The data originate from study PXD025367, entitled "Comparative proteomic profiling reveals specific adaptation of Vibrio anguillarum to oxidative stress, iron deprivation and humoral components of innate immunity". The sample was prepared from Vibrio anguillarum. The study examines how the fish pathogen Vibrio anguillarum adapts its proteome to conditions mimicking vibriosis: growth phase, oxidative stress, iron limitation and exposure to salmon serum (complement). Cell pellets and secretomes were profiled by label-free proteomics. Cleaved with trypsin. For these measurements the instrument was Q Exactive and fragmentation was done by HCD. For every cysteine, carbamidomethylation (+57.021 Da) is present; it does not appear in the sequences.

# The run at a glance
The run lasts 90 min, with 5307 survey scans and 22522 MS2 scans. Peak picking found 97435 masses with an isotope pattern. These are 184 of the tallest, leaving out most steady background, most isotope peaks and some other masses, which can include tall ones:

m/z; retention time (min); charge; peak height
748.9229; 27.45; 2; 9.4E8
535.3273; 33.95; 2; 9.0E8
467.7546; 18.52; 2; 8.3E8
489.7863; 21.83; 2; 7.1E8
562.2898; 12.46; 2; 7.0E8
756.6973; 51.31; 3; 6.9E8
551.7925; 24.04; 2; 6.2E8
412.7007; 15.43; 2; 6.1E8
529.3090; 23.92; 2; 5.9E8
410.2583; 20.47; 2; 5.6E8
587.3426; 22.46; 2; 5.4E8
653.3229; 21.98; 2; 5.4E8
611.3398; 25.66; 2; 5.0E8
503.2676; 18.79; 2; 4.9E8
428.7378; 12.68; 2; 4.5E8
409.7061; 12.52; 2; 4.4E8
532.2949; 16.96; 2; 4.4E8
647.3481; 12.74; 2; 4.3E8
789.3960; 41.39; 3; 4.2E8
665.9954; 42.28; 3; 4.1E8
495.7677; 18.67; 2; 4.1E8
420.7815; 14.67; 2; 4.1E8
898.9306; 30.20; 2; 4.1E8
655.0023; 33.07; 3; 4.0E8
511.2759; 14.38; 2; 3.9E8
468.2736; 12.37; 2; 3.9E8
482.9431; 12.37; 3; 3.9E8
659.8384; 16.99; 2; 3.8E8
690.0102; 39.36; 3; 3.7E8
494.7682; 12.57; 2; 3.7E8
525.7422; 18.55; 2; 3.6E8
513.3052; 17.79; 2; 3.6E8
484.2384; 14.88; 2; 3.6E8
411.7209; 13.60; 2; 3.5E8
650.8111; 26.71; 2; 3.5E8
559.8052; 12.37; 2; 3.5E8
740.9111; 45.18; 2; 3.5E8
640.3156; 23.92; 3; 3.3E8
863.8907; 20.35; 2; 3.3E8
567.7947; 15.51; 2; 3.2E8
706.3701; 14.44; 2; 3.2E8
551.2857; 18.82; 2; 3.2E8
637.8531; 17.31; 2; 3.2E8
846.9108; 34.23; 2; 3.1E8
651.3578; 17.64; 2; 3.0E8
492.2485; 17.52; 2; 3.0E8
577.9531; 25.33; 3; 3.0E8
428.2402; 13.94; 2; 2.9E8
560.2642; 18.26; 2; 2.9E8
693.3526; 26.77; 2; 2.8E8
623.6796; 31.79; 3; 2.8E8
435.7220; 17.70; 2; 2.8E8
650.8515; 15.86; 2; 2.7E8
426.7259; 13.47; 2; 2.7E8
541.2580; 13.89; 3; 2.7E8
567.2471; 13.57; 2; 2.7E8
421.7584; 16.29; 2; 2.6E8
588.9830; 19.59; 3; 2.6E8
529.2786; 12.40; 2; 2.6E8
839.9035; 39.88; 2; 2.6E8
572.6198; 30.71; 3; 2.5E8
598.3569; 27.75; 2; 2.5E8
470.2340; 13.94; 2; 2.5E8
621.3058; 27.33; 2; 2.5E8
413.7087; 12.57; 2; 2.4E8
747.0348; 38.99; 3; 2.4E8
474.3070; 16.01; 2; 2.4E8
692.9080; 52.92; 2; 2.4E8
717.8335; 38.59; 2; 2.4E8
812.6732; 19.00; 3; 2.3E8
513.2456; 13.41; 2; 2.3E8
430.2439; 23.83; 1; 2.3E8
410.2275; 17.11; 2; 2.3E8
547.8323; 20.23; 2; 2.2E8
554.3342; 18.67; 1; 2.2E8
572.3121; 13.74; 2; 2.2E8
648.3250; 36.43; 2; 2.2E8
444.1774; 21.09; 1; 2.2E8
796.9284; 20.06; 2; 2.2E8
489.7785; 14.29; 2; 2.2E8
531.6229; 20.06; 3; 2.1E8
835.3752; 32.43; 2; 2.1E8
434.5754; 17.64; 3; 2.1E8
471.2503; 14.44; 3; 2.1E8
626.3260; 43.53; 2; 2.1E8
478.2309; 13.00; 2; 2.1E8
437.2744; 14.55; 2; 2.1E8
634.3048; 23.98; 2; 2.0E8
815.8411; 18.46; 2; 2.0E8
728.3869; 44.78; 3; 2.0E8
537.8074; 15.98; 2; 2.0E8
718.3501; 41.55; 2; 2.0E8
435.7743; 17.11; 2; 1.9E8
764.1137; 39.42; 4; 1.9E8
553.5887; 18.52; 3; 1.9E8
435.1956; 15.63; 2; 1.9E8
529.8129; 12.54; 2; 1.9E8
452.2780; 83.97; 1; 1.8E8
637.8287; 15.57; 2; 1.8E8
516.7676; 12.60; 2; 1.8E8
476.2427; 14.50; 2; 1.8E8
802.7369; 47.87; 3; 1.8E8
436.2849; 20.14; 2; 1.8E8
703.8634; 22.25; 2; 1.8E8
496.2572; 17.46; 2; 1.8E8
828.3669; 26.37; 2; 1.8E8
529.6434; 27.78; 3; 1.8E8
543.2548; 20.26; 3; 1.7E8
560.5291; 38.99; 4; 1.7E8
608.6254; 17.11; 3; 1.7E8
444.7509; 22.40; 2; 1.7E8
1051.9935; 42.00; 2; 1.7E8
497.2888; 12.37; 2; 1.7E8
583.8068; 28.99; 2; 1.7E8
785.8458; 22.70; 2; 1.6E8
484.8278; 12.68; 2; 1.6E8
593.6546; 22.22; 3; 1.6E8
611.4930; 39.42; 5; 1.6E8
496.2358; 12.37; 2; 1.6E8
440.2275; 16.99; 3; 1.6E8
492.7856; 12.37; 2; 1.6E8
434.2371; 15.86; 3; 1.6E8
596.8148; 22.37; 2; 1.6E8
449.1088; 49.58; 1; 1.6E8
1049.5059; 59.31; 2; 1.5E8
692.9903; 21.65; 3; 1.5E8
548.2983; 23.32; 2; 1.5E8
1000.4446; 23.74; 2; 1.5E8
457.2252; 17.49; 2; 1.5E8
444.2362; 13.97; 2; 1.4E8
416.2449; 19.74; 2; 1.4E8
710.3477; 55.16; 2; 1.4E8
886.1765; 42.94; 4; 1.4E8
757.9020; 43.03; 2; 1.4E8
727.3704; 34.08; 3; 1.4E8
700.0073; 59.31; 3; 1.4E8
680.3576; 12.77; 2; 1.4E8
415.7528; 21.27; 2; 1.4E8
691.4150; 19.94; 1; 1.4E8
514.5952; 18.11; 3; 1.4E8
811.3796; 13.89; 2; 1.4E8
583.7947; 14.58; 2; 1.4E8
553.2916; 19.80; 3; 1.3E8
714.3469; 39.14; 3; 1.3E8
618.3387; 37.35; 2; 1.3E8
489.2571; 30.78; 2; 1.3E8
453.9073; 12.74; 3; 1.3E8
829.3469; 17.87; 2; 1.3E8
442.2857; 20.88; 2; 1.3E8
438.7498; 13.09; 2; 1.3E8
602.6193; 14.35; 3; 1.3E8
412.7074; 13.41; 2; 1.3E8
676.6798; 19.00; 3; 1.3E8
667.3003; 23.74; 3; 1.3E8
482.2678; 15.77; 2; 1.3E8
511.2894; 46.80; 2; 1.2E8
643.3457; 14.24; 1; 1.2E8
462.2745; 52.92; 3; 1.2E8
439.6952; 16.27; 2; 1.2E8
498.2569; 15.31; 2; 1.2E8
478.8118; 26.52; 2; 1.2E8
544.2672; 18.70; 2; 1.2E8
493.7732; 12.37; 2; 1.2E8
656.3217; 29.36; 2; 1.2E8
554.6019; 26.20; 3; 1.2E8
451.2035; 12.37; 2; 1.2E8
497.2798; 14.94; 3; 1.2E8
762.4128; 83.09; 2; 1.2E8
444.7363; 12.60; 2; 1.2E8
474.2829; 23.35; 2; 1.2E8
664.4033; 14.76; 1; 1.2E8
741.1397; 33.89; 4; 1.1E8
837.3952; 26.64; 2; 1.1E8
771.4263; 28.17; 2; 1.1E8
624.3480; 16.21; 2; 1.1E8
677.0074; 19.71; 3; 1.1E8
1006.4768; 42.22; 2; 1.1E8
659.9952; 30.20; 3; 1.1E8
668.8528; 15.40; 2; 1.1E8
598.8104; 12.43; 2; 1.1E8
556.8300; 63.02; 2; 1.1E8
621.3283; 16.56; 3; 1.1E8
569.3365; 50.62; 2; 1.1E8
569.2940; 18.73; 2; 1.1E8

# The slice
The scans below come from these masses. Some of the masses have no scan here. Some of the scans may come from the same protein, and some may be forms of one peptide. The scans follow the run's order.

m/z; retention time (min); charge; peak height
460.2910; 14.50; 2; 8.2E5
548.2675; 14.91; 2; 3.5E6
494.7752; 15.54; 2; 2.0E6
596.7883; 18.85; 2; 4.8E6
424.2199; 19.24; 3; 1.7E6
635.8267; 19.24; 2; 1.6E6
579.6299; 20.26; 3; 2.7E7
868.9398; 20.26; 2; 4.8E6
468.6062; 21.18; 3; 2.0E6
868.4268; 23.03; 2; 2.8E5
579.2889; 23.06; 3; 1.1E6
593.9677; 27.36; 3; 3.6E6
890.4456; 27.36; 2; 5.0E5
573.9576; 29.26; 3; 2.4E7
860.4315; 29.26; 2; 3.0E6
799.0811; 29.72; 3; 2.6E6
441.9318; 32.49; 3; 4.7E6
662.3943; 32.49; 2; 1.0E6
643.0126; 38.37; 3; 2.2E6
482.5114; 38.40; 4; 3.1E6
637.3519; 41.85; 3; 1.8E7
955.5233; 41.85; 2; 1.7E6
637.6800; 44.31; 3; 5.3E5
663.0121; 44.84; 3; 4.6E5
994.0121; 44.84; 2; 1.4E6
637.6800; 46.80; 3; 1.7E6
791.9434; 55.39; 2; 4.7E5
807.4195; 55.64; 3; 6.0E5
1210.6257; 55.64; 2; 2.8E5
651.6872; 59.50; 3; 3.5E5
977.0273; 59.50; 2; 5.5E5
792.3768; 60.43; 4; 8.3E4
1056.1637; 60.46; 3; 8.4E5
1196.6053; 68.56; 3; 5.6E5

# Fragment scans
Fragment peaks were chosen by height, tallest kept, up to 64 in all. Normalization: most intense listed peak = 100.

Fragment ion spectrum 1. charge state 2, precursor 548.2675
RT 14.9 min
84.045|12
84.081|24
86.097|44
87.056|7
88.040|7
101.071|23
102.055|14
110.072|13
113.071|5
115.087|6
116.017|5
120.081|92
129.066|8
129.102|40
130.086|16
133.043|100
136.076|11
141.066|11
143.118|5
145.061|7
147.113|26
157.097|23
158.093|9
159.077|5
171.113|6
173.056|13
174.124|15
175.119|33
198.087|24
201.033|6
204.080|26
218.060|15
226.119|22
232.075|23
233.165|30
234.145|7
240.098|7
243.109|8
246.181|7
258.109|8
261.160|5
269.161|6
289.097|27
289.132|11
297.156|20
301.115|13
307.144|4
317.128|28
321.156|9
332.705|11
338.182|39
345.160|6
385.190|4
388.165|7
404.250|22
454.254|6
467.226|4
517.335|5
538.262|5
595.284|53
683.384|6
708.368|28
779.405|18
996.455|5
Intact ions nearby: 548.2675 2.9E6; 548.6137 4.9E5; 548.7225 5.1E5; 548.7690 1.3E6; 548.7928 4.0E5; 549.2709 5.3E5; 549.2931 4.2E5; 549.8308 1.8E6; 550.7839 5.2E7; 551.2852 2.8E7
Ions assigned: 175.119: y1 +R | 338.182: y2 +Y | 467.226: y3 +E | 538.262: y4 +A | 595.284: y5 +G | 708.368: y6 +L | 779.405: y7 +A | 996.455: y9 +GC | 157.097: b2 +VG | 317.128: b3 +C | 388.165: b4 +A | 158.093: y1-NH3 | 321.156: y2-NH3 | 129.102: a2 | 289.132: a3 | 240.098: internal GAE-H2O | 258.109: internal GAE | 289.097: internal GCA | 345.160: internal CAL | 84.045: immonium E-H2O | 86.097: immonium L/I | 102.055: immonium E | 133.043: immonium C(cam) | 136.076: immonium Y
Best match: VGCALGAEYR (99%)

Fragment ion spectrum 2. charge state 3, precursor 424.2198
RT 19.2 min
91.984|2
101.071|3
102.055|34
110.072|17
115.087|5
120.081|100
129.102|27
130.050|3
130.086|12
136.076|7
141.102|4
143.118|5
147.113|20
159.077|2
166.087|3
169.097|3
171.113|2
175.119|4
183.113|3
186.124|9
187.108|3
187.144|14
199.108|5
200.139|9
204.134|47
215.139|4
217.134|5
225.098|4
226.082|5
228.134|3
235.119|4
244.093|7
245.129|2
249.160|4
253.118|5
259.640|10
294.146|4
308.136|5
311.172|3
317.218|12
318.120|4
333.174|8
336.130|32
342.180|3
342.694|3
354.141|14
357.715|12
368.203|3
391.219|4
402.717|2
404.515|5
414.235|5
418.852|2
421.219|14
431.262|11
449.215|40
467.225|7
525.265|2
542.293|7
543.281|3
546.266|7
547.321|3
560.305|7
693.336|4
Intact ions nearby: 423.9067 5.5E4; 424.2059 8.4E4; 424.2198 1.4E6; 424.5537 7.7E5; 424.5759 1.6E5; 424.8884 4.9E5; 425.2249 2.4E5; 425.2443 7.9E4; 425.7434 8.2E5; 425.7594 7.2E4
Ions assigned: 147.113: y1 +K | 204.134: y2 +G | 317.218: y3 +I | 431.262: y4 +N | 560.305: y5 +E | 402.717: y7 2+ +PF | 354.141: b3 +ESH | 467.225: b4 +L | 129.102: y1-H2O | 130.086: y1-NH3 | 186.124: y2-H2O | 187.108: y2-NH3 | 414.235: y4-NH3 | 542.293: y5-H2O | 543.281: y5-NH3 | 336.130: b3-H2O | 449.215: b4-H2O | 546.266: b5-H2O | 693.336: b6-H2O | 102.055: a1 | 143.118: internal IG-CO | 171.113: internal IG | 200.139: internal NI-CO | 217.134: internal PF-CO | 225.098: internal SH | 226.082: internal EN-H2O | 228.134: internal NI | 244.093: internal EN | 245.129: internal PF | 110.072: immonium H | 120.081: immonium F
Best match: ESHLPFENIGK (99%)

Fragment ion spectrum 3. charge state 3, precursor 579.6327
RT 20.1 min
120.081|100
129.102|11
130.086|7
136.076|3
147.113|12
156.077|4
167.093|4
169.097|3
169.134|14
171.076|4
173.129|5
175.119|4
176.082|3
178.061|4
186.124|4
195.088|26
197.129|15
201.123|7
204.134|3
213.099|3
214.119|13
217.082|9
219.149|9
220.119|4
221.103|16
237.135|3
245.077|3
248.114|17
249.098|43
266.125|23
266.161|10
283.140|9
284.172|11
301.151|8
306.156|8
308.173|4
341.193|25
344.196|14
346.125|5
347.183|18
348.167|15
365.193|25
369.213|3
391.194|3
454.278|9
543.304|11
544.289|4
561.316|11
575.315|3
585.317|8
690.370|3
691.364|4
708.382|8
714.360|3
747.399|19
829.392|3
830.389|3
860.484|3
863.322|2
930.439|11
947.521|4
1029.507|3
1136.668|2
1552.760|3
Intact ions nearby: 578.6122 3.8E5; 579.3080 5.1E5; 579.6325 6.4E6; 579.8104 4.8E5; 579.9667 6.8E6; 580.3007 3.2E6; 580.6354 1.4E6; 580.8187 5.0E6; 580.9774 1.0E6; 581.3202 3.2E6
Ions assigned: 147.113: y1 +K | 284.172: y2 +H | 341.193: y3 +G | 454.278: y4 +I | 585.317: y5 +M | 714.360: y6 +E | 829.392: y7 +D | 930.439: y8 +T | 1029.507: y9 +V | 266.125: b2 +QH | 365.193: b3 +V | 561.316: b5 +PV | 708.382: b6 +F | 129.102: y1-H2O | 130.086: y1-NH3 | 266.161: y2-H2O | 248.114: b2-H2O | 249.098: b2-NH3 | 347.183: b3-H2O | 348.167: b3-NH3 | 543.304: b5-H2O | 544.289: b5-NH3 | 690.370: b6-H2O | 167.093: internal GH-CO | 169.134: internal VP-CO | 173.129: internal VT-CO | 195.088: internal GH | 197.129: internal VP | 201.123: internal VT | 217.082: internal TD | 237.135: internal HV | 245.077: internal DE | 308.173: internal IGH | 344.196: internal PVF | 346.125: internal TDE | 120.081: immonium F | 830.389: y7 M+1
Best match: QHVPVFVTDEMIGHK (99%)

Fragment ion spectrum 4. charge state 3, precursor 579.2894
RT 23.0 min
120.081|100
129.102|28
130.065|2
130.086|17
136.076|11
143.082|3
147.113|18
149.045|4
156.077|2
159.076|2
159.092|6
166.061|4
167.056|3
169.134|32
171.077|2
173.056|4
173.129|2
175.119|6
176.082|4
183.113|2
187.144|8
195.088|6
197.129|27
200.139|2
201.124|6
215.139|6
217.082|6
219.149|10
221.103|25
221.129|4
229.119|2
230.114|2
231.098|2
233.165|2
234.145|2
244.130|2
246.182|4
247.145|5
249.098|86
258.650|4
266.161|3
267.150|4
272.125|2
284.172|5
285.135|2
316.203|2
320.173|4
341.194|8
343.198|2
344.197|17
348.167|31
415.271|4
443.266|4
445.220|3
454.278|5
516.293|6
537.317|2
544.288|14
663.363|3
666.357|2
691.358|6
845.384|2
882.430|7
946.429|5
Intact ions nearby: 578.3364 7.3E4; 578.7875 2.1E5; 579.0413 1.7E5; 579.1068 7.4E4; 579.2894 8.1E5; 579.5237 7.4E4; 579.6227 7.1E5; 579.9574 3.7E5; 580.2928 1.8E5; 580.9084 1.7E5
Compared with scan 3, this peptide measures about 1.03 Da lighter. Shared peaks include scan 3's y1, y2, y3 and y4.
Ions assigned: 147.113: y1 +K | 284.172: y2 +H | 341.194: y3 +G | 454.278: y4 +I | 845.384: y7 +DEM(ox) | 946.429: y8 +T | 249.098: b2 +(pyro)-QH | 348.167: b3 +V | 445.220: b4 +P | 544.288: b5 +V | 691.358: b6 +F | 129.102: y1-H2O | 130.086: y1-NH3 | 266.161: y2-H2O | 537.317: y5-CH4SO | 666.357: y6-CH4SO | 882.430: y8-CH4SO | 221.103: a2 | 320.173: a3 | 516.293: a5 | 663.363: a6 | 169.134: internal VP-CO | 173.129: internal VT-CO | 183.113: internal VT-H2O | 195.088: internal GH | 197.129: internal VP | 201.124: internal VT | 217.082: internal TD | 219.149: internal VF-CO | 247.145: internal VF | 344.197: internal PVF | 443.266: internal VPVF | 120.081: immonium F
Best match: (pyro)-QHVPVFVTDEM(ox)IGHK (99%)

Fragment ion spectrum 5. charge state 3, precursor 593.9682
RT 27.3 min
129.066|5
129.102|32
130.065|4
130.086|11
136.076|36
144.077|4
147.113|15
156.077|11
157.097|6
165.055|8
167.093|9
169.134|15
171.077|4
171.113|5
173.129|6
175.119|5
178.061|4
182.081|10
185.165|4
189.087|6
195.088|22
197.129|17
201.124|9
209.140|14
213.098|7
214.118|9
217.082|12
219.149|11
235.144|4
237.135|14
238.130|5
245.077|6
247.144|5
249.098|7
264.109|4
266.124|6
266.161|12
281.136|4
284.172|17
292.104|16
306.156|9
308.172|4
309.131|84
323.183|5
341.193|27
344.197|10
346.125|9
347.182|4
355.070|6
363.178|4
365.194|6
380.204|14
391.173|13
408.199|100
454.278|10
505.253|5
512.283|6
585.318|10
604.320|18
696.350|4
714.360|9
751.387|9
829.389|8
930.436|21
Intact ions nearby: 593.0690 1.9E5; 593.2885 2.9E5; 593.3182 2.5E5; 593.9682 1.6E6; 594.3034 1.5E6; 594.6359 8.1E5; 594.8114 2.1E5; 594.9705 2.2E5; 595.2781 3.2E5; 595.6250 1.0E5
Relative to scan 3, the neutral mass is about 43.01 Da heavier. Shared peaks include that scan's y1, y2, y3, y4, y5, y6, y7 and y8. Moved by the same mass: that scan's b2 to 309.131, b3 to 408.199, b5 to 604.320, b6 to 751.387.
Ions assigned: 147.113: y1 +K | 284.172: y2 +H | 341.193: y3 +G | 454.278: y4 +I | 585.318: y5 +M | 714.360: y6 +E | 829.389: y7 +D | 930.436: y8 +T | 309.131: b2 +(carb)-QH | 408.199: b3 +V | 505.253: b4 +P | 604.320: b5 +V | 751.387: b6 +F | 129.102: y1-H2O | 130.086: y1-NH3 | 266.161: y2-H2O | 323.183: y3-H2O | 696.350: y6-H2O | 292.104: b2-NH3 | 391.173: b3-NH3 | 144.077: a1 | 281.136: a2 | 380.204: a3 | 167.093: internal GH-CO | 169.134: internal VP-CO | 171.113: internal IG | 173.129: internal VT-CO | 189.087: internal TD-CO | 195.088: internal GH | 197.129: internal VP | 201.124: internal VT | 209.140: internal HV-CO | 217.082: internal TD | 219.149: internal VF-CO | 237.135: internal HV | 245.077: internal DE | 247.144: internal VF | 308.172: internal IGH | 344.197: internal PVF | 346.125: internal TDE
Best match: (carb)-QHVPVFVTDEMIGHK (90%)

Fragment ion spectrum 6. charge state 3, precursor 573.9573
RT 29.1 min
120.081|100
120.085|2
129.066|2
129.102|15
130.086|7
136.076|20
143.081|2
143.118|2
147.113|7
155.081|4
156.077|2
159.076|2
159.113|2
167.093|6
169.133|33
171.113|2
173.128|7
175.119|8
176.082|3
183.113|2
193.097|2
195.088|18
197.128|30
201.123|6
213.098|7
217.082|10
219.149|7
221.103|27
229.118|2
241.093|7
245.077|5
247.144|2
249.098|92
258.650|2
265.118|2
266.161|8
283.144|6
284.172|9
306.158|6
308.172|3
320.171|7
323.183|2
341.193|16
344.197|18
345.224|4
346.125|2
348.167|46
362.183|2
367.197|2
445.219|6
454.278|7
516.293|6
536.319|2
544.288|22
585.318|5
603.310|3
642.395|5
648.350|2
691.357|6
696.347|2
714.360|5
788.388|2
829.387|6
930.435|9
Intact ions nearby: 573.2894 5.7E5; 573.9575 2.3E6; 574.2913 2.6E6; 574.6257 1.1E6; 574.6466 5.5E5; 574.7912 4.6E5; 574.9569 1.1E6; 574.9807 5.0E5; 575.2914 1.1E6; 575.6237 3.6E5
Compared with scan 4, the neutral mass is about 16.00 Da lighter. The peaks in common include that scan's b3, b4, b5, b6, y1, y2, y3 and y4. Shifted by that mass: scan 4's y7 to 829.387, y8 to 930.435.
Ions assigned: 147.113: y1 +K | 284.172: y2 +H | 341.193: y3 +G | 454.278: y4 +I | 585.318: y5 +M | 714.360: y6 +E | 829.387: y7 +D | 930.435: y8 +T | 249.098: b2 +(pyro)-QH | 348.167: b3 +V | 445.219: b4 +P | 544.288: b5 +V | 691.357: b6 +F | 129.102: y1-H2O | 130.086: y1-NH3 | 266.161: y2-H2O | 323.183: y3-H2O | 696.347: y6-H2O | 221.103: a2 | 320.171: a3 | 516.293: a5 | 143.118: internal IG-CO | 167.093: internal GH-CO | 169.133: internal VP-CO | 171.113: internal IG | 173.128: internal VT-CO | 183.113: internal VT-H2O | 195.088: internal GH | 197.128: internal VP | 201.123: internal VT | 217.082: internal TD | 219.149: internal VF-CO | 245.077: internal DE | 247.144: internal VF | 308.172: internal IGH | 344.197: internal PVF | 346.125: internal TDE | 120.081: immonium F
Best match: (pyro)-QHVPVFVTDEMIGHK (99%)

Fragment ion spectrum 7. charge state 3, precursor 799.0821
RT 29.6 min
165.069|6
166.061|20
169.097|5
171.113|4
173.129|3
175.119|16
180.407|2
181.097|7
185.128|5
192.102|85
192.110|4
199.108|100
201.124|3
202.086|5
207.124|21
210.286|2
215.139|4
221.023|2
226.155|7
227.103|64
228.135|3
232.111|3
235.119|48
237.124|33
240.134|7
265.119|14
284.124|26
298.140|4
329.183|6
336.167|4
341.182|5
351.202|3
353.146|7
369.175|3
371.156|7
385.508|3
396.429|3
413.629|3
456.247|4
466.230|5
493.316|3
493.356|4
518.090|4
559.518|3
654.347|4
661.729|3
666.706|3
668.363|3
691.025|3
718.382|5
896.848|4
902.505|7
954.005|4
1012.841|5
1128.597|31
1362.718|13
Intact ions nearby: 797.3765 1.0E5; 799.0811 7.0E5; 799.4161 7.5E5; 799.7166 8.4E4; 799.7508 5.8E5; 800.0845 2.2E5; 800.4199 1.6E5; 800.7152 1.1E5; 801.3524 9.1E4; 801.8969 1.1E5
Ions assigned: 175.119: y1 +R | 718.382: y7 | 902.505: y9 +AL | 1128.597: y11 +PE | 1362.718: y13 +PH | 265.119: b2 +YT | 237.124: a2
Best match: YTPEGSLALTPHPEALGSALTNR (65%)

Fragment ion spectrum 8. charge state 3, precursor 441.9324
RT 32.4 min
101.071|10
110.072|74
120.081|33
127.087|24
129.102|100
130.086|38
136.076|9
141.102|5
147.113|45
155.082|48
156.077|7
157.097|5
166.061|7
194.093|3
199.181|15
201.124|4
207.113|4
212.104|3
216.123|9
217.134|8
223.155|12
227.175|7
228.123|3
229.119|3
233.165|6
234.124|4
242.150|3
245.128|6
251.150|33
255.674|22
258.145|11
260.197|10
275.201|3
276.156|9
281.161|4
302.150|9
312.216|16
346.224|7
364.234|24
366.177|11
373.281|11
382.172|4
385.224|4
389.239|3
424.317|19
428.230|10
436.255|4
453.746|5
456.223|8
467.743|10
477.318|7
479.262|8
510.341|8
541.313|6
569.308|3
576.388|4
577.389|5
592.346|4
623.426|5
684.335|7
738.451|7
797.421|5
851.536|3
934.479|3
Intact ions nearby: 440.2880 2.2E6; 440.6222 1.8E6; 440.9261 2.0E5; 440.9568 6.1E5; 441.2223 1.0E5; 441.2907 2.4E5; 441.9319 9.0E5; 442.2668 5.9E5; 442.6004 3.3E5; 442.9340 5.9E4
Ions assigned: 147.113: y1 +K | 260.197: y2 +L | 373.281: y3 +L | 510.341: y4 +H | 255.674: y4 2+ | 623.426: y5 +L | 312.216: y5 2+ | 738.451: y6 +D | 851.536: y7 +I | 129.102: y1-H2O | 130.086: y1-NH3 | 212.104: b2-NH3 | 155.082: b3-NH3 2+ | 456.223: b4-NH3 | 228.123: b4-H2O 2+ | 569.308: b5-NH3 | 684.335: b6-NH3 | 797.421: b7-NH3 | 934.479: b8-NH3 | 467.743: b8-NH3 2+ | 436.255: prec-NH3 3+ | 199.181: internal LL-CO | 201.124: internal ID-CO | 217.134: internal PF-CO | 223.155: internal LH-CO | 227.175: internal LL | 229.119: internal ID | 245.128: internal PF | 251.150: internal LH | 302.150: internal GPF | 364.234: internal LHL | 366.177: internal DLH | 477.318: internal LHLL | 479.262: internal IDLH | 110.072: immonium H | 120.081: immonium F
Best match: (carb)-KGPFIDLHLLK (85%)

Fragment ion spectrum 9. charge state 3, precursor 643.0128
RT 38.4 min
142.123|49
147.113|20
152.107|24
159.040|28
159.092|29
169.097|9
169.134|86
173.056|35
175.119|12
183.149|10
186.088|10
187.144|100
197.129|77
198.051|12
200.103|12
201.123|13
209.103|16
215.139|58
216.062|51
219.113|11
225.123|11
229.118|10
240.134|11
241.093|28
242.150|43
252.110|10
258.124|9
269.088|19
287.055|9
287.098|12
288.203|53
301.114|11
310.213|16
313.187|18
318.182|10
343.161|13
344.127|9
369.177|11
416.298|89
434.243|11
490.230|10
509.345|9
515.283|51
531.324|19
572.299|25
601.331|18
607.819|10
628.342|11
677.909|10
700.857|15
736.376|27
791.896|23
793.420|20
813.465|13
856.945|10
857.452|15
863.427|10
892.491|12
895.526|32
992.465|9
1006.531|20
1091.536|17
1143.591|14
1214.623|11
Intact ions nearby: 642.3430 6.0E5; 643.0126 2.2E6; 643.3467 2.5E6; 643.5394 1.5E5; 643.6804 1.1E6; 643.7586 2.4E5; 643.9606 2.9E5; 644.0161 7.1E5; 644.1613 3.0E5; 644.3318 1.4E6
Ions assigned: 147.113: y1 +K | 416.298: y3 +LR | 531.324: y4 +D | 793.420: y6 +FD | 892.491: y7 +V | 1006.531: y8 +N | 1143.591: y9 +H | 572.299: y9 2+ | 1214.623: y10 +A | 607.819: y10 2+ | 700.857: y11 2+ +W | 736.376: y12 2+ +A | 856.945: y14 2+ +LQ | 215.139: b2 +LT | 628.342: y5-H2O | 791.896: y13-NH3 2+ | 197.129: b2-H2O | 310.213: b3-H2O | 187.144: a2 | 200.103: internal QA | 201.123: internal DL-CO | 209.103: internal AH | 229.118: internal DL | 242.150: internal LQ | 252.110: internal HN | 258.124: internal AW | 313.187: internal LQA | 159.092: immonium W | 857.452: y14 2+ M+1
Best match: LTLQAWAHNVFDDLRK (99%)

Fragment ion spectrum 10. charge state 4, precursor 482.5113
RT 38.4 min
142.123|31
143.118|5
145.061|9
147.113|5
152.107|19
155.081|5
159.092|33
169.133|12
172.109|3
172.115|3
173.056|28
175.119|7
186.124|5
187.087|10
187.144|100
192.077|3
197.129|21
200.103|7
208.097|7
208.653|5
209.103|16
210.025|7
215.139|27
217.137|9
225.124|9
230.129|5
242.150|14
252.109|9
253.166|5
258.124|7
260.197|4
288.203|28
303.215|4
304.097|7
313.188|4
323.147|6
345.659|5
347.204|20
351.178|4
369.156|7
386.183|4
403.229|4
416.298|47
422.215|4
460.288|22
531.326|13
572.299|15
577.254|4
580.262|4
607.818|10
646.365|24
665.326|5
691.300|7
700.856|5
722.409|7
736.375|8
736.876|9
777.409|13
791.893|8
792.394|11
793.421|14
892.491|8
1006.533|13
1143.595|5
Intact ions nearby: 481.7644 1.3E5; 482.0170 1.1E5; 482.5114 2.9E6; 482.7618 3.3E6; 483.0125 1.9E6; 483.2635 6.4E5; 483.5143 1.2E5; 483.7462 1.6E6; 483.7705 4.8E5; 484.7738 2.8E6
Same neutral mass as scan 9, at another charge and at about the same time. Recurring here: that scan's y6, y7, y8, y9, y9 2+, y10 2+, y11 2+ and y12 2+.
Ions assigned: 147.113: y1 +K | 303.215: y2 +R | 416.298: y3 +L | 208.653: y3 2+ | 531.326: y4 +D | 793.421: y6 +FD | 892.491: y7 +V | 1006.533: y8 +N | 1143.595: y9 +H | 572.299: y9 2+ | 607.818: y10 2+ +A | 700.856: y11 2+ +W | 736.375: y12 2+ +A | 215.139: b2 +LT | 791.893: y13-NH3 2+ | 197.129: b2-H2O | 187.144: a2 | 172.109: internal QA-CO | 200.103: internal QA | 209.103: internal AH | 230.129: internal AW-CO | 242.150: internal LQ | 252.109: internal HN | 258.124: internal AW | 313.188: internal LQA | 323.147: internal AHN | 351.178: internal HNV | 386.183: internal QAW | 422.215: internal AHNV | 159.092: immonium W | 736.876: y12 2+ M+1 | 792.394: y13-NH3 2+ M+1
Best match: LTLQAWAHNVFDDLRK (99%)

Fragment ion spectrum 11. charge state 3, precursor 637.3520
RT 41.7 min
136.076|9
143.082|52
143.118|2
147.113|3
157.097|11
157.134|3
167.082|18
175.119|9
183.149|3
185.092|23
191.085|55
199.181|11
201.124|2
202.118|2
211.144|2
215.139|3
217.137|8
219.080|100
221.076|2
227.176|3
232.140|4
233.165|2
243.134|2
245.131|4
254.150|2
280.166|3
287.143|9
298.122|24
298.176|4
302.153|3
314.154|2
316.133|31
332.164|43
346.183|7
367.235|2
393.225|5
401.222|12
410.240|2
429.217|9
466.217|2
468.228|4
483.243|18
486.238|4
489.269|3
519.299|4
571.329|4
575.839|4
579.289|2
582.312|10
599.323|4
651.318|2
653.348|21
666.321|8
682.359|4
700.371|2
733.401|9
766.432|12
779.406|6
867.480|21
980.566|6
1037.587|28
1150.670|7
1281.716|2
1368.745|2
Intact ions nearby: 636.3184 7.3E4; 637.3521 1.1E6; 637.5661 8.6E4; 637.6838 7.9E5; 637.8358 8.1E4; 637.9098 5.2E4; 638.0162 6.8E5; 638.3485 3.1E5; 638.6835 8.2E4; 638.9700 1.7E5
Ions assigned: 175.119: y1 +R | 232.140: y2 +G | 346.183: y3 +N | 483.243: y4 +H | 582.312: y5 +V | 653.348: y6 +A | 766.432: y7 +I | 867.480: y8 +T | 980.566: y9 +L | 1037.587: y10 +G | 519.299: y10 2+ | 1150.670: y11 +I | 575.839: y11 2+ | 1281.716: y12 +M | 1368.745: y13 +S | 733.401: y14 2+ +P | 219.080: b2 +SM | 332.164: b3 +I | 466.217: y4-NH3 | 314.154: b3-H2O | 191.085: a2 | 157.097: internal PS-CO | 167.082: internal PS-H2O | 183.149: internal IP-CO | 185.092: internal PS | 199.181: internal II-CO | 211.144: internal IP | 215.139: internal LT | 217.137: internal MI-CO | 227.176: internal II | 245.131: internal MI | 280.166: internal IPS-H2O | 298.122: internal PSM-H2O | 298.176: internal IPS | 302.153: internal MIG | 316.133: internal PSM | 429.217: internal IPSM | 486.238: internal PSMIG | 599.323: internal PSMIGL
Best match: SMIIPSMIGLTIAVHNGR (99%)

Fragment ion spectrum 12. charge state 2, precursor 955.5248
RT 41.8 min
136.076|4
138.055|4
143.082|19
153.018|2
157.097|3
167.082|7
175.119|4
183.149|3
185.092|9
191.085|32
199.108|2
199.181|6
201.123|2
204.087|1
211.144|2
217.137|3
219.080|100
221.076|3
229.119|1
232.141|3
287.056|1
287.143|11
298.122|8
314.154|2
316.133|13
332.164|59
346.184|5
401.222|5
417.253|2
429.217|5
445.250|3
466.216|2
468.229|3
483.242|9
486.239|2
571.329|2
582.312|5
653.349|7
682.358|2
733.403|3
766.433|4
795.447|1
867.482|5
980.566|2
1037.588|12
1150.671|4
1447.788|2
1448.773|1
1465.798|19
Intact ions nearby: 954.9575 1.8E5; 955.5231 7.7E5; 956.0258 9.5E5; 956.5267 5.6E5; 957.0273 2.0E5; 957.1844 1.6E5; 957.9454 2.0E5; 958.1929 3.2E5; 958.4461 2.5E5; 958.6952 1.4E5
Same neutral mass as scan 11, at another charge and at about the same time. Recurring here: scan 11's y5, y6, y7, y8, y9, y10, y11 and y14 2+.
Ions assigned: 175.119: y1 +R | 232.141: y2 +G | 346.184: y3 +N | 483.242: y4 +H | 582.312: y5 +V | 653.349: y6 +A | 766.433: y7 +I | 867.482: y8 +T | 980.566: y9 +L | 1037.588: y10 +G | 1150.671: y11 +I | 1465.798: y14 +PSM | 733.403: y14 2+ | 219.080: b2 +SM | 332.164: b3 +I | 445.250: b4 +I | 466.216: y4-NH3 | 1447.788: y14-H2O | 1448.773: y14-NH3 | 314.154: b3-H2O | 191.085: a2 | 417.253: a4 | 157.097: internal PS-CO | 167.082: internal PS-H2O | 183.149: internal IP-CO | 185.092: internal PS | 211.144: internal IP | 298.122: internal PSM-H2O | 316.133: internal PSM | 429.217: internal IPSM | 486.239: internal PSMIG
Best match: SMIIPSMIGLTIAVHNGR (99%)

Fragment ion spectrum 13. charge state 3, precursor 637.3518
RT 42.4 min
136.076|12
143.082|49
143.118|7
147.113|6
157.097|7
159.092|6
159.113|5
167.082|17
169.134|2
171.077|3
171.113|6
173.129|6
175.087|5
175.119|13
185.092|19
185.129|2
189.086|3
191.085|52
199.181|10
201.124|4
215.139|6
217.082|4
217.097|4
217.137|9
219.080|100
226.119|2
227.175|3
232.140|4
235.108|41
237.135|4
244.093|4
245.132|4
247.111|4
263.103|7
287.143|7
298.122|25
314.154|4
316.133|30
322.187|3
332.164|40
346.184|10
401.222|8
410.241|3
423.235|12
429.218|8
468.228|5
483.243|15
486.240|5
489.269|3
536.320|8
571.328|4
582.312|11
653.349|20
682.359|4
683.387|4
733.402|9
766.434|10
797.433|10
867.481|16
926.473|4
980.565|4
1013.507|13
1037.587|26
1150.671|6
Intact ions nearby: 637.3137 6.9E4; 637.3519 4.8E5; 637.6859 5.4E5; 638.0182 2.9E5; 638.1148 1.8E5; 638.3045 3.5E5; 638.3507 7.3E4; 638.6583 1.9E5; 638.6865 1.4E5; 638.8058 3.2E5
The same precursor as scan 11. The peaks in common include scan 11's y5, y6, y7, y8, y9, y10, y11 and y14 2+.
Ions assigned: 175.119: y1 +R | 232.140: y2 +G | 346.184: y3 +N | 483.243: y4 +H | 582.312: y5 +V | 653.349: y6 +A | 766.434: y7 +I | 867.481: y8 +T | 980.565: y9 +L | 1037.587: y10 +G | 1150.671: y11 +I | 733.402: y14 2+ +PSM | 219.080: b2 +SM | 332.164: b3 +I | 314.154: b3-H2O | 191.085: a2 | 143.118: internal IG-CO | 157.097: internal PS-CO | 167.082: internal PS-H2O | 171.113: internal IG | 185.092: internal PS | 185.129: internal IA | 199.181: internal II-CO | 215.139: internal LT | 217.137: internal MI-CO | 227.175: internal II | 237.135: internal VH | 245.132: internal MI | 298.122: internal PSM-H2O | 316.133: internal PSM | 429.218: internal IPSM | 486.240: internal PSMIG
Best match: SMIIPSMIGLTIAVHNGR (99%)

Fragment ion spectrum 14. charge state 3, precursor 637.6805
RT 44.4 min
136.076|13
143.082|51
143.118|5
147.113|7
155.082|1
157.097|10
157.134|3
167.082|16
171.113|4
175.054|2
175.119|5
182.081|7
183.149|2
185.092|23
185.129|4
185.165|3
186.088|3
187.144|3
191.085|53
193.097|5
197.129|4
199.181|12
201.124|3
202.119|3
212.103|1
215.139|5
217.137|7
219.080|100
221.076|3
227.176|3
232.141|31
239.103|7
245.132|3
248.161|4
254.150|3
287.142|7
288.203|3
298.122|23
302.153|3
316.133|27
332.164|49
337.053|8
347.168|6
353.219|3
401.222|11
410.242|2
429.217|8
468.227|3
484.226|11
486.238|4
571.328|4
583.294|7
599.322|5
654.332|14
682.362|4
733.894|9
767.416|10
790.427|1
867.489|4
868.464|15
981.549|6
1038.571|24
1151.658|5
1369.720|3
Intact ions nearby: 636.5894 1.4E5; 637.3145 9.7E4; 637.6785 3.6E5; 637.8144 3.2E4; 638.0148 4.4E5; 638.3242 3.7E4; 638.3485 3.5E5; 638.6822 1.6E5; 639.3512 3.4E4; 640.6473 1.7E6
Compared with scan 12, this peptide measures about 0.98 Da heavier. Shared peaks include scan 12's b2, b3, y1 and y2. Shifted by that mass: scan 12's y3 to 347.168, y4 to 484.226, y5 to 583.294, y6 to 654.332, y7 to 767.416.
Ions assigned: 175.119: y1 +R | 232.141: y2 +G | 347.168: y3 +N(deam) | 484.226: y4 +H | 583.294: y5 +V | 654.332: y6 +A | 767.416: y7 +I | 868.464: y8 +T | 981.549: y9 +L | 1038.571: y10 +G | 1151.658: y11 +I | 1369.720: y13 +SM | 733.894: y14 2+ +P | 219.080: b2 +SM | 332.164: b3 +I | 191.085: a2 | 143.118: internal IG-CO | 157.097: internal PS-CO | 157.134: internal IA-CO | 167.082: internal PS-H2O | 171.113: internal IG | 185.092: internal PS | 185.129: internal IA | 187.144: internal LT-CO | 197.129: internal LT-H2O | 199.181: internal II-CO | 215.139: internal LT | 217.137: internal MI-CO | 227.176: internal II | 245.132: internal MI | 298.122: internal PSM-H2O | 302.153: internal MIG | 316.133: internal PSM | 429.217: internal IPSM | 486.238: internal PSMIG | 599.322: internal PSMIGL
Best match: SMIIPSMIGLTIAVHN(deam)GR (99%)

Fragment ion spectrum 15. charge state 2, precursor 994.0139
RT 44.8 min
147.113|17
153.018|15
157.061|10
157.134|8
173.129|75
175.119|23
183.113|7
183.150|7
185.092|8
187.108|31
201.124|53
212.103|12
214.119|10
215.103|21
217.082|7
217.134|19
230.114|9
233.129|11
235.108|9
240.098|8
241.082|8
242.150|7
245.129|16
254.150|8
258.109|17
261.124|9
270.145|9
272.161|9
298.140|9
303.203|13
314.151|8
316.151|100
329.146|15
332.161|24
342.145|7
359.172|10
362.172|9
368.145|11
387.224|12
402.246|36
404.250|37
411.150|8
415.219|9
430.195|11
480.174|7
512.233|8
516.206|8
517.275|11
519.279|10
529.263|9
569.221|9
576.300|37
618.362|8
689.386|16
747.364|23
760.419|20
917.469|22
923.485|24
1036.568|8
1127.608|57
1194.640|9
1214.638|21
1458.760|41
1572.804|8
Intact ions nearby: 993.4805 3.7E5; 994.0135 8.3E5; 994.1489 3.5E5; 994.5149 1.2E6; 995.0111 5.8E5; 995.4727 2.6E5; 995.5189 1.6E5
Ions assigned: 175.119: y1 +R | 402.246: y3 +QV | 517.275: y4 +D | 747.364: y6 +TE | 917.469: y8 +GI | 1127.608: y10 +PI | 1214.638: y11 +S | 1458.760: y13 +PF | 1572.804: y14 +N | 201.124: b2 +SL | 316.151: b3 +D | 415.219: b4 +V | 529.263: b5 +N | 183.113: b2-H2O | 298.140: b3-H2O | 512.233: b5-NH3 | 173.129: a2 | 387.224: a4 | 185.092: internal SP | 187.108: internal DV-CO | 212.103: internal NP | 214.119: internal VN | 215.103: internal DV | 217.134: internal PF-CO | 235.108: internal FS | 245.129: internal PF | 254.150: internal GIT-H2O | 272.161: internal GIT | 314.151: internal PFS-H2O | 329.146: internal DVN | 332.161: internal PFS | 359.172: internal NPF
Best match: SLDVNPFSPIGITEDQVR (99%)

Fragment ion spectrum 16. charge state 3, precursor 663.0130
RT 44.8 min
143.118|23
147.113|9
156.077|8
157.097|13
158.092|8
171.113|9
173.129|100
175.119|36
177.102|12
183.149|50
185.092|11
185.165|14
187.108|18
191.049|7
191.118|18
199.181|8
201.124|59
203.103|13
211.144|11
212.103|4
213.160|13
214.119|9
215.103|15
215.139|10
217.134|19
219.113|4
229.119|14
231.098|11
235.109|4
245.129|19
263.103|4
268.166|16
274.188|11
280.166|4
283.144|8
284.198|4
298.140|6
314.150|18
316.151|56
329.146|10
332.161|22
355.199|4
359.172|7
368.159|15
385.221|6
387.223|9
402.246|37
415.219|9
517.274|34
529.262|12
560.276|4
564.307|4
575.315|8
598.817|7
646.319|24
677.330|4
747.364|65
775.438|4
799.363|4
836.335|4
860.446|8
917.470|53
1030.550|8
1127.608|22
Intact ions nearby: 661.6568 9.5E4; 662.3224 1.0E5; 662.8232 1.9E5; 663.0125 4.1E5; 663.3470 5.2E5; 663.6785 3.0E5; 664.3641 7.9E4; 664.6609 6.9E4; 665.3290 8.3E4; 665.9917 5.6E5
The same neutral mass as scan 15, at another charge and at about the same time. Shared peaks include that scan's b4, b5, y1, y3, y4, y6, y8 and y10.
Ions assigned: 175.119: y1 +R | 274.188: y2 +V | 402.246: y3 +Q | 517.274: y4 +D | 646.319: y5 +E | 747.364: y6 +T | 860.446: y7 +I | 917.470: y8 +G | 1030.550: y9 +I | 1127.608: y10 +P | 564.307: y10 2+ | 201.124: b2 +SL | 316.151: b3 +D | 415.219: b4 +V | 529.262: b5 +N | 158.092: y1-NH3 | 385.221: y3-NH3 | 598.817: y11-H2O 2+ | 298.140: b3-H2O | 173.129: a2 | 387.223: a4 | 143.118: internal IG-CO | 157.097: internal SP-CO | 171.113: internal IG | 183.149: internal PI-CO | 185.092: internal SP | 187.108: internal DV-CO | 203.103: internal TE-CO | 211.144: internal PI | 212.103: internal NP | 214.119: internal VN | 215.103: internal DV | 215.139: internal IT | 217.134: internal PF-CO | 229.119: internal LD | 231.098: internal TE | 235.109: internal FS | 245.129: internal PF | 268.166: internal PIG | 284.198: internal IGI | 314.150: internal PFS-H2O | 329.146: internal DVN | 332.161: internal PFS | 355.199: internal SPIG | 359.172: internal NPF
Best match: SLDVNPFSPIGITEDQVR (99%)

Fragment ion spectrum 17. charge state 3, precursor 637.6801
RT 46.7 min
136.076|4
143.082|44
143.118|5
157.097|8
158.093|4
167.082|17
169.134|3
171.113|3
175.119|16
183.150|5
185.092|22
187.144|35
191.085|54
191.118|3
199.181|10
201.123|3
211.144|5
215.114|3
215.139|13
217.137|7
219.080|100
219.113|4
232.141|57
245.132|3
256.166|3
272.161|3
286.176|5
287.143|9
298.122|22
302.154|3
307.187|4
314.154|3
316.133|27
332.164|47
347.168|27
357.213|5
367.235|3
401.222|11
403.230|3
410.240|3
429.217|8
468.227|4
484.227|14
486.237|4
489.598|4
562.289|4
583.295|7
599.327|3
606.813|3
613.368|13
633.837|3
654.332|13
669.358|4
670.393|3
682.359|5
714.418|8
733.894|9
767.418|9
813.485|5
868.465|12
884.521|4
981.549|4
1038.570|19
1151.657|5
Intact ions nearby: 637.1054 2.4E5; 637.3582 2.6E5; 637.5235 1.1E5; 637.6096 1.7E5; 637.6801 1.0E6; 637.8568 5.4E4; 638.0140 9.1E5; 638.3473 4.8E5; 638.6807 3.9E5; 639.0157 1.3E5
The same precursor as scan 14, but 2 min later. Shared peaks include scan 14's y5, y6, y7, y8, y9, y10, y11 and y14 2+.
Ions assigned: 175.119: y1 +R | 232.141: y2 +G | 347.168: y3 +N(deam) | 484.227: y4 +H | 583.295: y5 +V | 654.332: y6 +A | 767.418: y7 +I | 868.465: y8 +T | 981.549: y9 +L | 1038.570: y10 +G | 1151.657: y11 +I | 733.894: y14 2+ +PSM | 219.080: b2 +SM | 332.164: b3 +I | 158.093: y1-NH3 | 215.114: y2-NH3 | 314.154: b3-H2O | 191.085: a2 | 143.118: internal IG-CO | 157.097: internal PS-CO | 167.082: internal PS-H2O | 171.113: internal IG | 183.150: internal IP-CO | 185.092: internal PS | 187.144: internal LT-CO | 211.144: internal IP | 215.139: internal LT | 217.137: internal MI-CO | 245.132: internal MI | 272.161: internal GLT | 286.176: internal TIA | 298.122: internal PSM-H2O | 302.154: internal MIG | 316.133: internal PSM | 429.217: internal IPSM | 486.237: internal PSMIG | 599.327: internal PSMIGL
Best match: SMIIPSMIGLTIAVHN(deam)GR (99%)

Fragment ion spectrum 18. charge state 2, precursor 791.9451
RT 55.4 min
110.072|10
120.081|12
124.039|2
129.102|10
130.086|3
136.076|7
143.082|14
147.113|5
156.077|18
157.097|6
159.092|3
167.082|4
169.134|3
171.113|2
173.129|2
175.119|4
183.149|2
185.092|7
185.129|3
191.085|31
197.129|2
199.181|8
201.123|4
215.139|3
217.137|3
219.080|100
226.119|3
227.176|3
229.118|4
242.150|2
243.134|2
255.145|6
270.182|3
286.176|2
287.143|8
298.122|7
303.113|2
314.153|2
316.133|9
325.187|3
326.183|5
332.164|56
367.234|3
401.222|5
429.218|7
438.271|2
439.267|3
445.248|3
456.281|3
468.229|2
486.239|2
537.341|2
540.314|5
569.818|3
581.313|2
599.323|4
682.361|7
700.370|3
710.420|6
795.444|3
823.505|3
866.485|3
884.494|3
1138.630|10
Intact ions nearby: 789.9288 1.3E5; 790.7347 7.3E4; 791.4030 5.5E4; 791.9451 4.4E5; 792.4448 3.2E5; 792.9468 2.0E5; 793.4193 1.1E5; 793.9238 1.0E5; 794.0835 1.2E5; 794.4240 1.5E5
Against scan 13, this peptide measures about 327.16 Da lighter. The peaks in common include scan 13's b2 and b3. Moved by the same mass: that scan's y6 to 326.183 (y3 here), y7 to 439.267 (y4 here), y8 to 540.314 (y5 here), y10 to 710.420 (y7 here), y11 to 823.505 (y8 here).
Ions assigned: 156.077: y1 +H | 255.145: y2 +V | 326.183: y3 +A | 439.267: y4 +I | 540.314: y5 +T | 710.420: y7 +GL | 823.505: y8 +I | 1138.630: y11 +PSM | 569.818: y11 2+ | 219.080: b2 +SM | 332.164: b3 +I | 445.248: b4 +I | 314.153: b3-H2O | 191.085: a2 | 157.097: internal PS-CO | 167.082: internal PS-H2O | 171.113: internal IG | 185.092: internal PS | 185.129: internal IA | 197.129: internal LT-H2O | 199.181: internal II-CO | 215.139: internal LT | 227.176: internal II | 286.176: internal TIA | 298.122: internal PSM-H2O | 316.133: internal PSM | 429.218: internal IPSM | 486.239: internal PSMIG | 599.323: internal PSMIGL | 110.072: immonium H
Best match: SMIIPSMIGLTIAVH (99%)

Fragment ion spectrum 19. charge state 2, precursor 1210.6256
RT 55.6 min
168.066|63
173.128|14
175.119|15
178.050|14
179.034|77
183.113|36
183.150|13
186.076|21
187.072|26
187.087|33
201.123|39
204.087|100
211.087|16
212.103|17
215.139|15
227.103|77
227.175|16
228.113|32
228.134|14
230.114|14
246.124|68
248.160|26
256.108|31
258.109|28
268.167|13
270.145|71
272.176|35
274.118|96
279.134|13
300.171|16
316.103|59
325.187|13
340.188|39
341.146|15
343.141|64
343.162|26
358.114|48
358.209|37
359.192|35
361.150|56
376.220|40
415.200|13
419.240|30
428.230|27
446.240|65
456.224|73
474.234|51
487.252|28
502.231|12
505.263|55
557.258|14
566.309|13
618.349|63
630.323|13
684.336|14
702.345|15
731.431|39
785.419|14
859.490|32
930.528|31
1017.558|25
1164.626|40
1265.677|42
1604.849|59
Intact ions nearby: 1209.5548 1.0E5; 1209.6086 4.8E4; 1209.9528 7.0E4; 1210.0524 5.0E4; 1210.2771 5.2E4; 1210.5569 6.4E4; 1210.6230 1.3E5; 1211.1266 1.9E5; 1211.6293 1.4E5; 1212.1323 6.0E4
Ions assigned: 248.160: y2 +TK | 376.220: y3 +Q | 505.263: y4 +E | 618.349: y5 +L | 731.431: y6 +L | 859.490: y7 +Q | 930.528: y8 +A | 1017.558: y9 +S | 1164.626: y10 +F | 1265.677: y11 +T | 1604.849: y14 +PEL | 201.123: b2 +LS | 474.234: b4 +SW | 702.345: b6 +ID | 358.209: y3-H2O | 359.192: y3-NH3 | 487.252: y4-H2O | 183.113: b2-H2O | 270.145: b3-H2O | 456.224: b4-H2O | 684.336: b6-H2O | 173.128: a2 | 446.240: a4 | 340.188: internal PEL | 341.146: internal NPE | 343.141: internal SSW-H2O | 343.162: internal IDN | 361.150: internal SSW | 415.200: internal WID | 502.231: internal SWID
Best match: LSSWIDNPELTFSAQLLEQTK (99%)

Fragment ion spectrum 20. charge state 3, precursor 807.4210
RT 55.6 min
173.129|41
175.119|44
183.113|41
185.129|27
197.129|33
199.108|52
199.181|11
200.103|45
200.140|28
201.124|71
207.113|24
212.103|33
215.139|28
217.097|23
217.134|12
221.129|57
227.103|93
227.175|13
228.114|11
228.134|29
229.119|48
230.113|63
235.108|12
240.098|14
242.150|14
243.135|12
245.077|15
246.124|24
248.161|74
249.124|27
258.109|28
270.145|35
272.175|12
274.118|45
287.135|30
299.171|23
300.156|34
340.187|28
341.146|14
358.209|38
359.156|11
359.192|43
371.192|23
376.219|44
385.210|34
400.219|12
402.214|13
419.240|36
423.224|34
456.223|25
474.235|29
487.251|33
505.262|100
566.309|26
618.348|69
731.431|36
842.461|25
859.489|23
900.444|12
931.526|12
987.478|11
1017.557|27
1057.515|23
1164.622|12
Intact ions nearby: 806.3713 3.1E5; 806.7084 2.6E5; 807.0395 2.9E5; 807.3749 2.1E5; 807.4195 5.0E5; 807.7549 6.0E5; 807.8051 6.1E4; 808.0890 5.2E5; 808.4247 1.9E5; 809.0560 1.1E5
The same neutral mass as scan 19, at another charge and at about the same time. The peaks in common include scan 19's y2, y3, y4, y5, y6, y7, y9 and y10.
Ions assigned: 248.161: y2 +TK | 376.219: y3 +Q | 505.262: y4 +E | 618.348: y5 +L | 731.431: y6 +L | 859.489: y7 +Q | 1017.557: y9 +SA | 1164.622: y10 +F | 201.124: b2 +LS | 474.235: b4 +SW | 358.209: y3-H2O | 359.192: y3-NH3 | 487.251: y4-H2O | 842.461: y7-NH3 | 183.113: b2-H2O | 270.145: b3-H2O | 456.223: b4-H2O | 173.129: a2 | 287.135: internal SAQ | 340.187: internal PEL | 341.146: internal NPE | 359.156: internal EQT | 371.192: internal LEQ | 400.219: internal SAQL
Best match: LSSWIDNPELTFSAQLLEQTK (99%)

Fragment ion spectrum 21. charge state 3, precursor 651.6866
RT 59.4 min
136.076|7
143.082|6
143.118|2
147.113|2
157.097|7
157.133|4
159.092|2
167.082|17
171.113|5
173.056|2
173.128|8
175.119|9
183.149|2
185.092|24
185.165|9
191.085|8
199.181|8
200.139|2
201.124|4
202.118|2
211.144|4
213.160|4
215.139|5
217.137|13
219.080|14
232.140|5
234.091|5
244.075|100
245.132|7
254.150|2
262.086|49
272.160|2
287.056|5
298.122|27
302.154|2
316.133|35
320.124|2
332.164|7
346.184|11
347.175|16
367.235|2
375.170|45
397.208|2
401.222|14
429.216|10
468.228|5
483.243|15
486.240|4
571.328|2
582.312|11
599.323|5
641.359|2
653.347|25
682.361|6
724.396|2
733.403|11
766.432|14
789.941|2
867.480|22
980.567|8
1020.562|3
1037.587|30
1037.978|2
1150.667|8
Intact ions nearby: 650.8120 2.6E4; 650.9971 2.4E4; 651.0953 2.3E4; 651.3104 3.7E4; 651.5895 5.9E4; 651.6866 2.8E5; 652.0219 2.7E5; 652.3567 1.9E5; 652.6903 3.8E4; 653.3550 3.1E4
Relative to scan 12, the neutral mass is about 43.00 Da heavier. Recurring here: that scan's y5, y6, y7, y8, y9, y10, y11 and y14 2+. Shifted by that mass: scan 12's b2 to 262.086, b3 to 375.170.
Ions assigned: 175.119: y1 +R | 232.140: y2 +G | 346.184: y3 +N | 483.243: y4 +H | 582.312: y5 +V | 653.347: y6 +A | 766.432: y7 +I | 867.480: y8 +T | 980.567: y9 +L | 1037.587: y10 +G | 1150.667: y11 +I | 641.359: y12 2+ +M | 733.403: y14 2+ +PS | 789.941: y15 2+ +I | 262.086: b2 +(carb)-SM | 375.170: b3 +I | 1020.562: y10-NH3 | 724.396: y14-H2O 2+ | 244.075: b2-H2O | 234.091: a2 | 347.175: a3 | 143.118: internal IG-CO | 157.097: internal PS-CO | 167.082: internal PS-H2O | 171.113: internal IG | 183.149: internal IP-CO | 185.092: internal PS | 191.085: internal SM-CO | 211.144: internal IP | 215.139: internal LT | 217.137: internal MI-CO | 219.080: internal SM | 245.132: internal MI | 254.150: internal GLT-H2O | 272.160: internal GLT | 298.122: internal PSM-H2O | 302.154: internal MIG | 316.133: internal PSM | 332.164: internal SMI | 429.216: internal IPSM | 486.240: internal PSMIG | 599.323: internal PSMIGL
Best match: (carb)-SMIIPSMIGLTIAVHNGR (90%)

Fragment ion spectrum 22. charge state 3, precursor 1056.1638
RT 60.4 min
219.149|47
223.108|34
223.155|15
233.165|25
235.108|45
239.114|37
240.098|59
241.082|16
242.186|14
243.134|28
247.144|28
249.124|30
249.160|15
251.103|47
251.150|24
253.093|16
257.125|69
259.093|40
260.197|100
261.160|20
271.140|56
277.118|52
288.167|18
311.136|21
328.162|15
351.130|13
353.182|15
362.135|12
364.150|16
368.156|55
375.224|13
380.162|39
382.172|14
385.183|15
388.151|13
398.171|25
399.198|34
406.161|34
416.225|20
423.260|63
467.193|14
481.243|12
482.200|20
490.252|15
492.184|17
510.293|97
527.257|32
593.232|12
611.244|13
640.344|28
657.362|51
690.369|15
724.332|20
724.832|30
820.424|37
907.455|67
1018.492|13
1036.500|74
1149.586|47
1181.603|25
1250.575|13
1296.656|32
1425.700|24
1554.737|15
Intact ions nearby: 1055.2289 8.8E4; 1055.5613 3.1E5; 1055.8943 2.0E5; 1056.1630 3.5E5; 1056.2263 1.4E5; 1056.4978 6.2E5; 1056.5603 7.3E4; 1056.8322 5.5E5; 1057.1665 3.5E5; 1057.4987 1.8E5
Ions assigned: 260.197: y2 +LK | 423.260: y3 +Y | 510.293: y4 +S | 657.362: y5 +F | 820.424: y6 +Y | 907.455: y7 +S | 1036.500: y8 +E | 1149.586: y9 +L | 1296.656: y10 +F | 1425.700: y11 +E | 1554.737: y12 +E | 271.140: b3 +AAQ | 399.198: b4 +Q | 527.257: b5 +Q | 640.344: b6 +I | 1250.575: b11 | 242.186: y2-H2O | 1018.492: y8-H2O | 382.172: b4-NH3 | 724.332: b13-H2O 2+ | 223.108: internal SY-CO | 233.165: internal FL-CO | 235.108: internal SF | 241.082: internal EE-H2O | 243.134: internal IE | 249.124: internal FE-CO | 251.103: internal SY | 253.093: internal HD | 257.125: internal QQ | 259.093: internal EE | 261.160: internal FL | 277.118: internal FE | 328.162: internal AQQ | 364.150: internal SFE | 380.162: internal SYF-H2O | 385.183: internal QQQ | 388.151: internal FEE-H2O | 398.171: internal SYF | 406.161: internal FEE | 482.200: internal QHDT | 724.832: b13-H2O 2+ M+1
Best match: AAQQQIEQHDTQSFEEFLESYFSYLK (99%)

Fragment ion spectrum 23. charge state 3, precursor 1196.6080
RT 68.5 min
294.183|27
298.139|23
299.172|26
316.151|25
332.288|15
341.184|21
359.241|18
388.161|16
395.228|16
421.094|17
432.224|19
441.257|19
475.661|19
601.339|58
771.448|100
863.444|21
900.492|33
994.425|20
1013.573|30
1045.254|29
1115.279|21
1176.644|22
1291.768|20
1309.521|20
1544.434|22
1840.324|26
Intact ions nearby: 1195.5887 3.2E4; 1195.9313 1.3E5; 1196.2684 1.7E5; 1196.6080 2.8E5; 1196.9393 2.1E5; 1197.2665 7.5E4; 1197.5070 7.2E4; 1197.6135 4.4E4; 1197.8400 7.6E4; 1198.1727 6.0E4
Ions assigned: 359.241: y3 +AIR | 601.339: y5 +NQ | 771.448: y7 +GL | 900.492: y8 +E | 1013.573: y9 +L | 1176.644: y10 +Y | 316.151: b3 +LSD | 298.139: b3-H2O | 299.172: internal GLQ | 432.224: internal IGFN
Best match: LSDLGYTNSAQSGLQIGFNSLDQYLEGLNQAIR picked at isotope +2 (55%)

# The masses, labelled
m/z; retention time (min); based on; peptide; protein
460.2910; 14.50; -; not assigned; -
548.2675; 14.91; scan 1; VGCALGAEYR; gshA
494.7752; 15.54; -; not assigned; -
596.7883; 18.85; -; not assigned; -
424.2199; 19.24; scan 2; ESHLPFENIGK; gshA
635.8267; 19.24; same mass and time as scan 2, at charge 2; ESHLPFENIGK; gshA
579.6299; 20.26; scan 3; QHVPVFVTDEMIGHK; rpsS
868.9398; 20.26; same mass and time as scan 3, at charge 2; QHVPVFVTDEMIGHK; rpsS
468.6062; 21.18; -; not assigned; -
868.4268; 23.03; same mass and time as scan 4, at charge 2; (pyro)-QHVPVFVTDEM(ox)IGHK; rpsS
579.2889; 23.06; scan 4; (pyro)-QHVPVFVTDEM(ox)IGHK; rpsS
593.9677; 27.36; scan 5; (carb)-QHVPVFVTDEMIGHK; rpsS
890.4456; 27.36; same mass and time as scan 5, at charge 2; (carb)-QHVPVFVTDEMIGHK; rpsS
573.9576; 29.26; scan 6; (pyro)-QHVPVFVTDEMIGHK; rpsS
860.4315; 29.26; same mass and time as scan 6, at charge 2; (pyro)-QHVPVFVTDEMIGHK; rpsS
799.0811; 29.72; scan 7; YTPEGSLALTPHPEALGSALTNR (uncertain); gshA, if the peptide is right
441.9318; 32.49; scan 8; (carb)-KGPFIDLHLLK; rpsS
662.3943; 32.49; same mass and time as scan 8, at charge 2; (carb)-KGPFIDLHLLK; rpsS
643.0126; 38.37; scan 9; LTLQAWAHNVFDDLRK; gshA
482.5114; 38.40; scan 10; LTLQAWAHNVFDDLRK; gshA
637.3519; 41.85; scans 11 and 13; SMIIPSMIGLTIAVHNGR; rpsS
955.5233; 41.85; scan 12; SMIIPSMIGLTIAVHNGR; rpsS
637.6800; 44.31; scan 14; SMIIPSMIGLTIAVHN(deam)GR; rpsS
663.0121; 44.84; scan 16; SLDVNPFSPIGITEDQVR; gshA
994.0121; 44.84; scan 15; SLDVNPFSPIGITEDQVR; gshA
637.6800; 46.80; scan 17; SMIIPSMIGLTIAVHN(deam)GR; rpsS
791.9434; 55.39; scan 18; SMIIPSMIGLTIAVH; rpsS
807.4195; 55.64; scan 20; LSSWIDNPELTFSAQLLEQTK; gshA
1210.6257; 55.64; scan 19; LSSWIDNPELTFSAQLLEQTK; gshA
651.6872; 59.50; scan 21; (carb)-SMIIPSMIGLTIAVHNGR; rpsS
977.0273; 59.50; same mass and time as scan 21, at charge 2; (carb)-SMIIPSMIGLTIAVHNGR; rpsS
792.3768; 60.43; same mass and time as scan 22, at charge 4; AAQQQIEQHDTQSFEEFLESYFSYLK; gshA
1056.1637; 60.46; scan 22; AAQQQIEQHDTQSFEEFLESYFSYLK; gshA
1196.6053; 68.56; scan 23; LSDLGYTNSAQSGLQIGFNSLDQYLEGLNQAIR picked at isotope +2 (uncertain); gshA, if the peptide is right

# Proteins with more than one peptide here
- Scans 1, 2, 9, 10, 15, 16, 19, 20 and 22: 6 peptides of Glutamate--cysteine ligase (gshA, A0AAW4AW30). These scans cover residues 212-222, 329-346, 398-413, 434-454, 462-471 and 496-521 of its 521 residues. Scans 7 and 23 may belong here too.
- Scans 3, 4, 5, 6, 8, 11, 12, 13, 14, 17, 18 and 21: 4 peptides of Small ribosomal subunit protein uS19 (rpsS, A0A191W6L9). These scans cover residues 7-17 and 38-70 of its 92 residues.